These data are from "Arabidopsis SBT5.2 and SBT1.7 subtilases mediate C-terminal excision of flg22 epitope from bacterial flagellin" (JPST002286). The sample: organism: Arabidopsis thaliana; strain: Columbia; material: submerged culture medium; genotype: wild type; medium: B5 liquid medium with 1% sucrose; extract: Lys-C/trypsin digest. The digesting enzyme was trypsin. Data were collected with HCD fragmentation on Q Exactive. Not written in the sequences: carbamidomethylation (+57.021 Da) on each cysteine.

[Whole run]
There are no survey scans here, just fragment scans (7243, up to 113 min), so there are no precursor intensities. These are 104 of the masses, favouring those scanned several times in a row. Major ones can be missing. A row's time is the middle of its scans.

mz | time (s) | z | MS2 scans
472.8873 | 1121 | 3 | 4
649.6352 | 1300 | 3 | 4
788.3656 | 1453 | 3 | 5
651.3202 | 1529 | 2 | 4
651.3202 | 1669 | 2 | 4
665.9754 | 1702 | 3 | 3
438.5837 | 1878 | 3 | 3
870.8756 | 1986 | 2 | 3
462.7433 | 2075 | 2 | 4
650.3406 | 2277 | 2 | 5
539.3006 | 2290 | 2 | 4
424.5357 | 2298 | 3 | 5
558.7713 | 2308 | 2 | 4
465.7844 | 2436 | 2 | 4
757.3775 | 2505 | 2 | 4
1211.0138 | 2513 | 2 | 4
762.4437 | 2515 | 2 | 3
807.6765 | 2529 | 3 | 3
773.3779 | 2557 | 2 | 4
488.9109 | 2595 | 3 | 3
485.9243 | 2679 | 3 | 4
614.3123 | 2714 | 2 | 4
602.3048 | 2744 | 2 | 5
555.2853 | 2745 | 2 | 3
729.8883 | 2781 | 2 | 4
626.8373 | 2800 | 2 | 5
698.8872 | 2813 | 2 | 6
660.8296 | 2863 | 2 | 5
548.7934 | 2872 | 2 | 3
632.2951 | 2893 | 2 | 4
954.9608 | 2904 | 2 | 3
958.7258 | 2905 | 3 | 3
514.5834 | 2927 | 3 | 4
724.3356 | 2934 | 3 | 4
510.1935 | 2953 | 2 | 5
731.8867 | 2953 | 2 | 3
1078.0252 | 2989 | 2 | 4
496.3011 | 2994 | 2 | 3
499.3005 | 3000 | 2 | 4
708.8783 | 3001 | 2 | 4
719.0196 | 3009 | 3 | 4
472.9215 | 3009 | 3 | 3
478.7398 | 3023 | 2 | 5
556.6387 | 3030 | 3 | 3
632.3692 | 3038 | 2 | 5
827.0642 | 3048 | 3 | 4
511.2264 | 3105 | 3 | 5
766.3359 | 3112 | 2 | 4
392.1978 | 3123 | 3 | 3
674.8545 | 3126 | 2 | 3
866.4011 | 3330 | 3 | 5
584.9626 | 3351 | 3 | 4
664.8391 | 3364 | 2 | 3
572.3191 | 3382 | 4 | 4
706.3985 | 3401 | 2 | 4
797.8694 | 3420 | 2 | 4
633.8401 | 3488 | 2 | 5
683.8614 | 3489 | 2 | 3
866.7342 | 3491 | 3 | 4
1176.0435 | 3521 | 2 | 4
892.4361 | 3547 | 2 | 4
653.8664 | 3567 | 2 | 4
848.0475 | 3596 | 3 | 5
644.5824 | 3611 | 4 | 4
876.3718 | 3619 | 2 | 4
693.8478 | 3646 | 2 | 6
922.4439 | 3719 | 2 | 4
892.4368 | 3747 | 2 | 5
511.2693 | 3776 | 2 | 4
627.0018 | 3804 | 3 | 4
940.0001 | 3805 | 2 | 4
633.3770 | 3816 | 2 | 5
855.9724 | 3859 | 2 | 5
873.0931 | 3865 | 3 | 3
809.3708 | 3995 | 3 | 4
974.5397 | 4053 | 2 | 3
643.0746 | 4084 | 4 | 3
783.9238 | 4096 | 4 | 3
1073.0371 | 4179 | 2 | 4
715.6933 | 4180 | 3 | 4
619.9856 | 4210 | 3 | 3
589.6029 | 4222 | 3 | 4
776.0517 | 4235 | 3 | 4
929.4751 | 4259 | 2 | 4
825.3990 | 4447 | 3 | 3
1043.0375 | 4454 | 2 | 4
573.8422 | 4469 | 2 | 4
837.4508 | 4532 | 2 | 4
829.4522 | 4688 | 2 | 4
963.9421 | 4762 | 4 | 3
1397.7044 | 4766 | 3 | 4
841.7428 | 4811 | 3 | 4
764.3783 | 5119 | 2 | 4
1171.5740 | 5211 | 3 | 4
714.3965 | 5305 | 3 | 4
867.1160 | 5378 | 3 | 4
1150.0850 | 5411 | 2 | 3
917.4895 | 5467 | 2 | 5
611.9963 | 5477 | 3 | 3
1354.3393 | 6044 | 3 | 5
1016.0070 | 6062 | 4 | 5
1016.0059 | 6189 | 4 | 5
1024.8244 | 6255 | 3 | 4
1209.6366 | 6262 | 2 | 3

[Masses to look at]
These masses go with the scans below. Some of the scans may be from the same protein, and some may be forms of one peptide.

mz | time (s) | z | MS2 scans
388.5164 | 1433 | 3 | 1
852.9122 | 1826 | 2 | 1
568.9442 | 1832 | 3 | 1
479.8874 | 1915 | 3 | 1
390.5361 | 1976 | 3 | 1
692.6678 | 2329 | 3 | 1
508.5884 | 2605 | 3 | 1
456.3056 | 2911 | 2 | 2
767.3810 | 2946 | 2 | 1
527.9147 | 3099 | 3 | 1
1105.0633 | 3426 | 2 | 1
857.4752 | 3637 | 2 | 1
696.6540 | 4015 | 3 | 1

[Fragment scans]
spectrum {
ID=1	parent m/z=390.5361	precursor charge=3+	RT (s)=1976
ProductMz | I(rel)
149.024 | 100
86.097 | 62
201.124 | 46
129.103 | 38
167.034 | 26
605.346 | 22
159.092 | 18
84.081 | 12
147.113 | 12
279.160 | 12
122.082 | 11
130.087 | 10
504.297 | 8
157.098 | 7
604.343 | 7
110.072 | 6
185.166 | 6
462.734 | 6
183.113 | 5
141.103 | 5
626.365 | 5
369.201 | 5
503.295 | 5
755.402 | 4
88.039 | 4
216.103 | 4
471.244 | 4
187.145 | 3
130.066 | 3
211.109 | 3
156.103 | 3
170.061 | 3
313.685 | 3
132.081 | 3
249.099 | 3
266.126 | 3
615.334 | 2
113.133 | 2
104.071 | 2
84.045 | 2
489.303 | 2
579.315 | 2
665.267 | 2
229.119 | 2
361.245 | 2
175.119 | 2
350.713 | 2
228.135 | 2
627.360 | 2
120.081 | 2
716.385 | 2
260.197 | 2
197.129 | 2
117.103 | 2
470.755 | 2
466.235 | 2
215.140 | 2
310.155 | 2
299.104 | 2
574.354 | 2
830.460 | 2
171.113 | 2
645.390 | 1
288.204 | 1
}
Interpreted peaks:
y1	147.113
y2	260.197
y3	361.245
y4	489.303
y5	626.365
y5++	313.685
y6	755.402
y7++	471.244
b2	229.119
y1-H2O	129.103
y1-NH3	130.087
y6-H2O++	369.201
y7-NH3++	462.734
b2-H2O	211.109
a1	88.039
a2	201.124
imm. E-H2O	84.045
imm. K-NH3	84.081
imm. L/I	86.097
imm. H	110.072
imm. W	159.092
Candidate peptides:
1) DLWEHQTLK, almost certain, 99%
Source protein: Alpha-galactosidase 1 (AGAL1, Q9FT97, Arabidopsis thaliana)

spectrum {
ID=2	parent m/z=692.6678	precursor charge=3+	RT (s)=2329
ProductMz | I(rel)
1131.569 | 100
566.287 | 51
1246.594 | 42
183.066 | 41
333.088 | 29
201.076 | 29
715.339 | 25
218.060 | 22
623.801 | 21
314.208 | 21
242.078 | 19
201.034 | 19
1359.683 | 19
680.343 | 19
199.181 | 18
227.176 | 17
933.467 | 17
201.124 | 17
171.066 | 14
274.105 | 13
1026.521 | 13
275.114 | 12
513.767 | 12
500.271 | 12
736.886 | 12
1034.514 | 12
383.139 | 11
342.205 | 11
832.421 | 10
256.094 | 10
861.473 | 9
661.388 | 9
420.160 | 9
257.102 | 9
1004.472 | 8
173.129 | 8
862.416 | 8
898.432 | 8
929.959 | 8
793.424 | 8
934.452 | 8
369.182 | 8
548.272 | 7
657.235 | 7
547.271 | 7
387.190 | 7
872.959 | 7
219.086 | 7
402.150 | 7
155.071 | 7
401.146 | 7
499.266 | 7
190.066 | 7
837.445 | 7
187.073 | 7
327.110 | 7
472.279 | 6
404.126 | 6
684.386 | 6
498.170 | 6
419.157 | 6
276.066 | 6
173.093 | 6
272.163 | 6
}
Interpreted peaks:
y5	547.271
y7	832.421
y8	933.467
y9	1034.514
y10	1131.569
y10++	566.287
y11	1246.594
y11++	623.801
y12	1359.683
y12++	680.343
y13++	736.886
y14++	793.424
b2	218.060
b3	333.088
b4	404.126
y3-H2O++	173.093
a2	190.066
internal SL-CO	173.129
internal DA	187.073
internal LL-CO	199.181
internal SL	201.124
internal LL	227.176
internal DAS-H2O	256.094
internal ASL	272.163
internal DAS	274.105
internal CD	276.066
internal SLL	314.208
internal LID	342.205
internal DASL	387.190
Candidate peptides:
1) GCDASLLIDPTTERPSEKS, almost certain, 99%
Source protein: Peroxidase 8 (PER8, Q9LNL0, Arabidopsis thaliana)

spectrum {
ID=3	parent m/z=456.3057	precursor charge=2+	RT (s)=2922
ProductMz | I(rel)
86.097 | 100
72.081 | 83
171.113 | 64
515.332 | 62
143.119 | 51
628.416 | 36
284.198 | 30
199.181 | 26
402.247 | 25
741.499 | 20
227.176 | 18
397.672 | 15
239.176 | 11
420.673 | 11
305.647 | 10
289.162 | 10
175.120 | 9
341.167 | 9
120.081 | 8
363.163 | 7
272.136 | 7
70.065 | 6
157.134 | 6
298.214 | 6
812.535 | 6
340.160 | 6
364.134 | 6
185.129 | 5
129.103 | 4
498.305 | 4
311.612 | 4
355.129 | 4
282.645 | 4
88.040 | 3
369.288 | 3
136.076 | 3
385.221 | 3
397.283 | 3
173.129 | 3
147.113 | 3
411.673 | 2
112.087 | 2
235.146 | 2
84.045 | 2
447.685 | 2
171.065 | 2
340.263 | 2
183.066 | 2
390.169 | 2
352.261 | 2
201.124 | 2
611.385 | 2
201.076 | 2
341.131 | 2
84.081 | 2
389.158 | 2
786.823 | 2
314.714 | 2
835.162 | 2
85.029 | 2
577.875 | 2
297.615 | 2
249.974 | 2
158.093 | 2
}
Interpreted peaks:
y1	175.120
y2	289.162
y3	402.247
y4	515.332
y5	628.416
y5++	314.714
y6	741.499
y7	812.535
b2	171.113
b3	284.198
b4	397.283
y1-NH3	158.093
y2-NH3	272.136
y3-NH3	385.221
y4-NH3	498.305
y5-NH3	611.385
a2	143.119
a4	369.288
internal AL-CO	157.134
internal AL	185.129
internal LL-CO	199.181
internal LL	227.176
internal ALL	298.214
internal LLL	340.263
imm. V	72.081
imm. L/I	86.097
imm. R-NH3	112.087
Candidate peptides:
1) VALLLLNR, almost certain, 99%
Source protein: Alpha-galactosidase 1 (AGAL1, Q9FT97, Arabidopsis thaliana)

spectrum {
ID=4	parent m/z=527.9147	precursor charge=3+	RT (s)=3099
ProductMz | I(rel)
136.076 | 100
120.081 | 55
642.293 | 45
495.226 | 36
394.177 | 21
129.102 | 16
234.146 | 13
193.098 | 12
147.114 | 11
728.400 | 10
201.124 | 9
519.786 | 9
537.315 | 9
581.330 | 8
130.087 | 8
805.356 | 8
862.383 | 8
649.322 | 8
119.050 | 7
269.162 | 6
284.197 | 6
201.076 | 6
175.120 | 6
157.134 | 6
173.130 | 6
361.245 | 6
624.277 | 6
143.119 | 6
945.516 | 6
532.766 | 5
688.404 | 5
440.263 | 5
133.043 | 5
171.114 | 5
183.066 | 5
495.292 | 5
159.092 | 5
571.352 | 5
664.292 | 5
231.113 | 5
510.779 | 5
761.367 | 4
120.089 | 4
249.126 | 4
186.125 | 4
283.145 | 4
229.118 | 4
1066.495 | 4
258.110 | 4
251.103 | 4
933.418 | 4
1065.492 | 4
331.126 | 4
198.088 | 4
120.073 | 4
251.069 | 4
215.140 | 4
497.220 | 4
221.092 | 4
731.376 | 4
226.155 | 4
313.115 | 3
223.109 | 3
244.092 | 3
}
Interpreted peaks:
y1	147.114
y2	234.146
y3	394.177
y4	495.226
y5	642.293
y6	805.356
y7	862.383
y8	933.418
b2	171.114
b3	284.197
b6	649.322
y1-H2O	129.102
y1-NH3	130.087
a2	143.119
internal GY-CO	193.098
internal GY	221.092
internal YS-CO	223.109
internal FT-H2O	231.113
internal DAG	244.092
internal FT	249.126
internal YS	251.103
internal SDAG	331.126
imm. F	120.081
imm. C(cam)	133.043
imm. Y	136.076
Candidate peptides:
1) LGIYSDAGYFTCSK, almost certain, 99%
Source protein: Alpha-galactosidase 1 (AGAL1, Q9FT97, Arabidopsis thaliana)

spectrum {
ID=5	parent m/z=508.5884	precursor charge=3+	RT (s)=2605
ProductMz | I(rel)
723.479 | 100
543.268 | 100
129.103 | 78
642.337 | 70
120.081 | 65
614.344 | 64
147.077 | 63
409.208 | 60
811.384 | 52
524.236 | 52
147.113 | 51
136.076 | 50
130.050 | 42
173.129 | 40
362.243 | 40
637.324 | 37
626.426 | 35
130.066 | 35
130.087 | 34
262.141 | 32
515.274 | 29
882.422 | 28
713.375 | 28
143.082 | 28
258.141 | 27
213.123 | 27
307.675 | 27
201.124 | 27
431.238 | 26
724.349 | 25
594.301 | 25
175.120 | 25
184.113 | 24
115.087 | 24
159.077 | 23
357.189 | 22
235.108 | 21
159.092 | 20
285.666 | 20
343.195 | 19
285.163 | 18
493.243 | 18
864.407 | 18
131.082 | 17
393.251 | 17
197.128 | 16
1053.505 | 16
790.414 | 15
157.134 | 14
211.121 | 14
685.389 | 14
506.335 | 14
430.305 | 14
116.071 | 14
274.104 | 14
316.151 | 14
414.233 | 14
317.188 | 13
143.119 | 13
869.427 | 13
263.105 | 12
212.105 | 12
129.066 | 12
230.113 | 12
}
Interpreted peaks:
y1	147.113
y2	262.141
y3	409.208
y4	524.236
y5	637.324
y6	724.349
y7	811.384
y8	882.422
b3	357.189
b4	543.268
b5	642.337
b6	713.375
y1-H2O	129.103
y1-NH3	130.087
y8-H2O	864.407
b2-NH3	211.121
b8-H2O	869.427
a4	515.274
a5	614.344
internal SLD	316.151
imm. F	120.081
imm. W	159.092
Candidate peptides:
1) AREWVASSLDFDK, almost certain, 99%
Source protein: Mannosyl-oligosaccharide 1,2-alpha-mannosidase MNS2 (MNS2, Q8H116, Arabidopsis thaliana) (or a close relative)

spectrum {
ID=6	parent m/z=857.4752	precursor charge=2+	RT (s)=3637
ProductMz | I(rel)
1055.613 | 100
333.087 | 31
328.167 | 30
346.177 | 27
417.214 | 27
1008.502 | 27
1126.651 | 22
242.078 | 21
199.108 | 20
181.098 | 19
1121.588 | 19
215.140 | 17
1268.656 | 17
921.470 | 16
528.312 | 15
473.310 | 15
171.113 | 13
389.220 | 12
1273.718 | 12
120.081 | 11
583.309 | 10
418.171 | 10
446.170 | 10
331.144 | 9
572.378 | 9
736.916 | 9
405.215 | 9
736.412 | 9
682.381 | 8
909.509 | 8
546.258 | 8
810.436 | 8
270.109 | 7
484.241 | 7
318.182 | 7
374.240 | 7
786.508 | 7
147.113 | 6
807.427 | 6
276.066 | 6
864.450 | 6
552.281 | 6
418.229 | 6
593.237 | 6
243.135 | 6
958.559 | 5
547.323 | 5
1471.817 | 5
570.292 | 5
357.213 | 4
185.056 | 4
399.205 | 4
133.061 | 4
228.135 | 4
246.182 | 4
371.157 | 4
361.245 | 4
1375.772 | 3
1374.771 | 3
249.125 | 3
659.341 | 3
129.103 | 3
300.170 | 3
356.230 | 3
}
Interpreted peaks:
y1	147.113
y2	246.182
y3	374.240
y4	473.310
y5	572.378
y7	786.508
y9	958.559
y10	1055.613
y10++	528.312
y11	1126.651
y12	1273.718
y13	1374.771
y14	1471.817
y14++	736.412
b2	243.135
b6	659.341
y1-H2O	129.103
y3-H2O	356.230
y3-NH3	357.213
b5-H2O	570.292
a2	215.140
internal PGD	270.109
internal PTF-H2O	328.167
internal PTF	346.177
internal PGDT	371.157
internal PTFA	417.214
internal PGDTI	484.241
internal PGDTIV	583.309
imm. F	120.081
y14++ isotope	736.916
y13 isotope	1375.772
Candidate peptides:
1) EIPTFAPGDTIVVQVK, almost certain, 99%
Source protein: Large ribosomal subunit protein bL19 (rplS, Q886U9, Pseudomonas syringae)
Apparently also in the isolation window: DCGLFLSGGPYGETIK (2+, m/z 857.41): b2 276.066, b3 333.087, y3 361.245, b4 446.170, b5 593.237, y7 807.427, y8 864.450, y9 921.470, y10 1008.502, y11 1121.588, y12 1268.656

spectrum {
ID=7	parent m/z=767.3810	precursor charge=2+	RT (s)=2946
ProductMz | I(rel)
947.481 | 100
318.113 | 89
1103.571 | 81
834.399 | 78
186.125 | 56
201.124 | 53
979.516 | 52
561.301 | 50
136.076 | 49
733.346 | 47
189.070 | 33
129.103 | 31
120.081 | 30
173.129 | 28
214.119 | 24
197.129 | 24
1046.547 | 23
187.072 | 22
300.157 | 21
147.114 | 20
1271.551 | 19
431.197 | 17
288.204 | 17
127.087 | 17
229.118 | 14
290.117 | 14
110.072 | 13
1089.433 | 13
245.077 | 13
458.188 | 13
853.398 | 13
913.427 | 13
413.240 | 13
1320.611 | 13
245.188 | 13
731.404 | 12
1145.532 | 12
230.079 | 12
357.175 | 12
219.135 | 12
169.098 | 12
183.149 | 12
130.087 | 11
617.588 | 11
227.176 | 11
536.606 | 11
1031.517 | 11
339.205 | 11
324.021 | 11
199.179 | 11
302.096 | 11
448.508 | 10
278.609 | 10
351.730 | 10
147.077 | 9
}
Interpreted peaks:
y2	288.204
y5	561.301
y7	733.346
y8	834.399
y9	947.481
y10	1046.547
y11	1103.571
b2	189.070
b3	318.113
b4	431.197
a3	290.117
internal GE	187.072
internal GEI	300.157
internal GEIG	357.175
Candidate peptides:
1) MGEIGVLTGDSGEIR, almost certain, 99%
Source protein: Peroxidase 8 (PER8, Q9LNL0, Arabidopsis thaliana)

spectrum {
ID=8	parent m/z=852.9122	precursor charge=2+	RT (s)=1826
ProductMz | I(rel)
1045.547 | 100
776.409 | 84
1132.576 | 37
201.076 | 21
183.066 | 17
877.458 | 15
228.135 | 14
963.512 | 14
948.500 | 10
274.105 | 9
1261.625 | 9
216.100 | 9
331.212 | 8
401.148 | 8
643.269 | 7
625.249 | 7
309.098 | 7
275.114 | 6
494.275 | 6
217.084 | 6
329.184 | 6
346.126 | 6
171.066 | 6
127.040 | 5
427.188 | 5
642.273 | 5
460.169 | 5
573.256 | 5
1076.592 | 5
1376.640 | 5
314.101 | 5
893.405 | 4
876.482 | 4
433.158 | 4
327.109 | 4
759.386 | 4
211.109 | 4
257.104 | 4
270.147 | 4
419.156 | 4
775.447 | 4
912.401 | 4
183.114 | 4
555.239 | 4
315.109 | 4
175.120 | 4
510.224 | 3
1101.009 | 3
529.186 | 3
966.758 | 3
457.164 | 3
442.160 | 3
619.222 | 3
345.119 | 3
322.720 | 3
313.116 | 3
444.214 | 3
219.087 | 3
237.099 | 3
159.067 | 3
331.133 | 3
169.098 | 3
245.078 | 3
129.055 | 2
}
Interpreted peaks:
y1	175.120
y3	331.212
y4	494.275
y7	776.409
y8	877.458
y9	948.500
y10	1045.547
y11	1132.576
y12	1261.625
y13	1376.640
b2	228.135
b3	329.184
b4	444.214
b5	573.256
y7-NH3	759.386
b2-NH3	211.109
b4-NH3	427.188
b5-H2O	555.239
b6-H2O	642.273
b9-NH3	912.401
internal PA	169.098
internal NT	216.100
internal TD	217.084
internal DE	245.078
internal PAT	270.147
internal TDE	346.126
internal TDES	433.158
internal NTDE	460.169
Candidate peptides:
1) LNTDESPATPGQYGVR, almost certain, 99%
Source protein: Thioredoxin M1, chloroplastic (At1g03680, O48737, Arabidopsis thaliana)

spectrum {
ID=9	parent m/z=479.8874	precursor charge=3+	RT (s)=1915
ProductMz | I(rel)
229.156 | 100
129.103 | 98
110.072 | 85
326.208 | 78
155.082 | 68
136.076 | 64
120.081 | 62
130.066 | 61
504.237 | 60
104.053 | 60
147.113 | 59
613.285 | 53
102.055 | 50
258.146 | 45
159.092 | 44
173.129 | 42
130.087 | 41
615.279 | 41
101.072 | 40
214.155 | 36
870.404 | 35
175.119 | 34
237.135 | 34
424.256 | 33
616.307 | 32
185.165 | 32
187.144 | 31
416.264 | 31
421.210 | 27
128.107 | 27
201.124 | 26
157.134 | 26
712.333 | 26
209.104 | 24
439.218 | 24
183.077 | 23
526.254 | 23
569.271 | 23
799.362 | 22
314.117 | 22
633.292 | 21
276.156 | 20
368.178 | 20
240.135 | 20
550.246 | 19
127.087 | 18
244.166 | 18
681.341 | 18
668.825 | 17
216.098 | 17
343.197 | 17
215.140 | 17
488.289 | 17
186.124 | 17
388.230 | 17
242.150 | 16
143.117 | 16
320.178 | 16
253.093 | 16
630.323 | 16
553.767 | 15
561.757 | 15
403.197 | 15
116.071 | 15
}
Interpreted peaks:
y1	147.113
y2	276.156
y3	439.218
y4	526.254
y5	613.285
y6	799.362
y7	870.404
y8++	504.237
y9++	553.767
y1-H2O	129.103
y1-NH3	130.087
y2-H2O	258.146
y2-NH3++	130.066
y3-H2O	421.210
b2-H2O	183.077
b3-H2O	314.117
b5-H2O	550.246
a1	102.055
internal MVH	368.178
imm. M	104.053
imm. H	110.072
imm. Y	136.076
imm. W	159.092
Candidate peptides:
1) EAMVHAWSSYEK, almost certain, 99%
Source protein: Mannosyl-oligosaccharide 1,2-alpha-mannosidase MNS2 (MNS2, Q8H116, Arabidopsis thaliana)

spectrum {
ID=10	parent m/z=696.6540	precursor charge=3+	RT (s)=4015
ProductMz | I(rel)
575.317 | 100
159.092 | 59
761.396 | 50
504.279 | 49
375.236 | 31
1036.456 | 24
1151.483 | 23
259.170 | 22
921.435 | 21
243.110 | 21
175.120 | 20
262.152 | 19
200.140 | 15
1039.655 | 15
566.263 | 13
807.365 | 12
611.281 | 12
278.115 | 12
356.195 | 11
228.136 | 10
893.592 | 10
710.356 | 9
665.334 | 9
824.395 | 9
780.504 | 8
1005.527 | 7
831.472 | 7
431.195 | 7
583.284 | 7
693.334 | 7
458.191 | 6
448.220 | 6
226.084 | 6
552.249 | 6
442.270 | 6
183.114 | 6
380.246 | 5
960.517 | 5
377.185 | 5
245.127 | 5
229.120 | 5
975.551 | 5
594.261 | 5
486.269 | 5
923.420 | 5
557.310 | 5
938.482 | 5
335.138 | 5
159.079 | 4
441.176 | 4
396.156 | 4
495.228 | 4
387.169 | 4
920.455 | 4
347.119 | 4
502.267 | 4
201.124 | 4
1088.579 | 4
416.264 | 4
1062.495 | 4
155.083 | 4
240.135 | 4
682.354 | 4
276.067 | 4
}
Interpreted peaks:
y1	175.120
y2	262.152
y3	375.236
y4	504.279
y5	575.317
y6	761.396
y7	921.435
y8	1036.456
y9	1151.483
b4	448.220
b5	611.281
b6	710.356
b7	824.395
y2-NH3	245.127
y4-H2O	486.269
y5-H2O	557.310
b4-NH3	431.195
b5-NH3	594.261
b7-NH3	807.365
b8-NH3	920.455
a6	682.354
internal IS-H2O	183.114
internal NI-CO	200.140
internal IS	201.124
internal NI	228.136
internal ID	229.120
internal DC	276.067
internal YN	278.115
internal GYN	335.138
internal CW	347.119
internal NYV	377.185
internal WAE	387.169
internal YNY	441.176
internal NIDD	458.191
imm. W	159.092
Candidate peptides:
1) LGYNYVNIDDCWAEISR, almost certain, 99%
Source protein: Alpha-galactosidase 1 (AGAL1, Q9FT97, Arabidopsis thaliana)

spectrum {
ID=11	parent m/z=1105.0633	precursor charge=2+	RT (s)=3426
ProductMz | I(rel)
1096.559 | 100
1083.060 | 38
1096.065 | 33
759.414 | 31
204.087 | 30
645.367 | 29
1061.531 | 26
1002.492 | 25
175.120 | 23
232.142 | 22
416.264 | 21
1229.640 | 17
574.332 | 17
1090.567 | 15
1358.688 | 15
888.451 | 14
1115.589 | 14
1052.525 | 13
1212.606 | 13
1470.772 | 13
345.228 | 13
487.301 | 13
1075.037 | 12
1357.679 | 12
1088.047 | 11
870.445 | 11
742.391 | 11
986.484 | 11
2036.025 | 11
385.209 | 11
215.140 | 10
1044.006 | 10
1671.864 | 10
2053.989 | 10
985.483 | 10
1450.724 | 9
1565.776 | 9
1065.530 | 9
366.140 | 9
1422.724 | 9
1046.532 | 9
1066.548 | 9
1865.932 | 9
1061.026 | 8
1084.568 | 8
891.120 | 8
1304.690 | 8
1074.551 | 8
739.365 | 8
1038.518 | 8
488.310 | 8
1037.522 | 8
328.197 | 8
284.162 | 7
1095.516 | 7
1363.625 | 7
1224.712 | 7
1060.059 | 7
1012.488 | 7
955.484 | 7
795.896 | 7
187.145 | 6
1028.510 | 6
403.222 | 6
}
Interpreted peaks: -
Candidate peptides: none found

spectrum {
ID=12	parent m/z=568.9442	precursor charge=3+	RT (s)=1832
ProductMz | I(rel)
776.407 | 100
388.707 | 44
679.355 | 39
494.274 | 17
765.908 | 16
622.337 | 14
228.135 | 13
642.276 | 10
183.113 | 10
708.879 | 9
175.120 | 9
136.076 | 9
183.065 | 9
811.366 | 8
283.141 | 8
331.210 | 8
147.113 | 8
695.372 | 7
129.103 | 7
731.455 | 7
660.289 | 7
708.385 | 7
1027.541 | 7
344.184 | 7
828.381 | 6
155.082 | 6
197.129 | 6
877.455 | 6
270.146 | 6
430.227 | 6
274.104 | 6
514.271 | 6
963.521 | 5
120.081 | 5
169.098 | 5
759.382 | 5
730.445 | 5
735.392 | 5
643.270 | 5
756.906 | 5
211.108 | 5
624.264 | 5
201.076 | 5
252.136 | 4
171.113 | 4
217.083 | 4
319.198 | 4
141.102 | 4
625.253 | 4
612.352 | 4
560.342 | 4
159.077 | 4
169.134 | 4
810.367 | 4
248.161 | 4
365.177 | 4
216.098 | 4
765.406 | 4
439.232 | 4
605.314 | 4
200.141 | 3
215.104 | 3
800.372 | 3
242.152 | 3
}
The same neutral mass as scan 8, in a different charge state and at about the same time. Recurring here: scan 8's b2, y1, y3, y4, y7 and y8.
Interpreted peaks:
y1	175.120
y3	331.210
y4	494.274
y5	622.337
y6	679.355
y7	776.407
y7++	388.707
y8	877.455
y8++	439.232
b2	228.135
b6	660.289
b8	828.381
y7-NH3	759.382
y8-H2O++	430.227
y10-H2O	1027.541
y10-H2O++	514.271
b2-NH3	211.108
b6-H2O	642.276
b8-H2O	810.367
a2	200.141
internal PA-CO	141.102
internal PG	155.082
internal PA	169.098
internal NT	216.098
internal TD	217.083
internal PAT-H2O	252.136
internal PAT	270.146
internal PGQ	283.141
imm. Y	136.076
Candidate peptides:
1) LNTDESPATPGQYGVR, almost certain, 99%
Source protein: Thioredoxin M1, chloroplastic (At1g03680, O48737, Arabidopsis thaliana)

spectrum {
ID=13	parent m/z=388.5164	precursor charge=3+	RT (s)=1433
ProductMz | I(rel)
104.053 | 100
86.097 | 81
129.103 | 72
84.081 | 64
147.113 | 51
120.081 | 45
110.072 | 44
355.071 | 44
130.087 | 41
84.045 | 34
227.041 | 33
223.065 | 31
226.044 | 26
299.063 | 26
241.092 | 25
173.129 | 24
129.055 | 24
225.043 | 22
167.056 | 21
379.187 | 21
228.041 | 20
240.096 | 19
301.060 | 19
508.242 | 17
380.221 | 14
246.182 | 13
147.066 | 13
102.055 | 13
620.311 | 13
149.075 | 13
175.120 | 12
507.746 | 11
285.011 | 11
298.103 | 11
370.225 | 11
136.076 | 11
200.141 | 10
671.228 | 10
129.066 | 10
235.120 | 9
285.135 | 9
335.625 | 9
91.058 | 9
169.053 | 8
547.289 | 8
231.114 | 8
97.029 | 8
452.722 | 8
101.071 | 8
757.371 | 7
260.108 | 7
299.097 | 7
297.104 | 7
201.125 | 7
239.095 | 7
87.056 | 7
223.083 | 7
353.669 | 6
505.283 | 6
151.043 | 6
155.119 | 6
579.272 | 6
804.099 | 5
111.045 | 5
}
Interpreted peaks:
y1	147.113
y2	246.182
y3++	173.129
y4	505.283
y5	620.311
y6	757.371
y6++	379.187
y7++	452.722
b2	260.108
y1-H2O	129.103
y1-NH3	130.087
y8-H2O++	507.746
y8-NH3++	508.242
imm. Q-NH3	84.045
imm. K-NH3	84.081
imm. Q	101.071
imm. M	104.053
imm. H	110.072
imm. F	120.081
Candidate peptides:
1) MQFHDCVVK, almost certain, 99%
Source protein: Peroxidase 8 (PER8, Q9LNL0, Arabidopsis thaliana)

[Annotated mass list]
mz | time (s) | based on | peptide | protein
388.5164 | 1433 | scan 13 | MQFHDCVVK | PER8
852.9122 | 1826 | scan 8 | LNTDESPATPGQYGVR | At1g03680
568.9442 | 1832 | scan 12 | LNTDESPATPGQYGVR | At1g03680
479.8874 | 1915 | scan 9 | EAMVHAWSSYEK | MNS2
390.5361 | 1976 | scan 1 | DLWEHQTLK | AGAL1
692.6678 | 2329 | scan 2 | GCDASLLIDPTTERPSEKS | PER8
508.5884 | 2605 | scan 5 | AREWVASSLDFDK | MNS2 (or a close relative)
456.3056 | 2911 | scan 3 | VALLLLNR | AGAL1
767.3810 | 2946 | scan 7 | MGEIGVLTGDSGEIR | PER8
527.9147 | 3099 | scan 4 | LGIYSDAGYFTCSK | AGAL1
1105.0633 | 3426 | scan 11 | unassigned | -
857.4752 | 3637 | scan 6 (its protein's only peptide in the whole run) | EIPTFAPGDTIVVQVK | rplS (rests on one peptide)
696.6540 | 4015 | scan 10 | LGYNYVNIDDCWAEISR | AGAL1

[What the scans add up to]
- Scans 1, 3, 4 and 10: 4 peptides of Alpha-galactosidase 1 (AGAL1, Q9FT97, Arabidopsis thaliana). These scans cover residues 88-104, 135-148, 344-351 and 377-385 of its 410 residues.
- Scans 2, 7 and 13: 3 peptides of Peroxidase 8 (PER8, Q9LNL0, Arabidopsis thaliana). These scans cover residues 59-86 and 288-302 of its 310 residues.
- Scans 5 and 9: 2 peptides of Mannosyl-oligosaccharide 1,2-alpha-mannosidase MNS2 (MNS2, Q8H116, Arabidopsis thaliana). These scans cover residues 104-115 and 160-172 of its 572 residues. 1 of the peptides could also come from a close relative.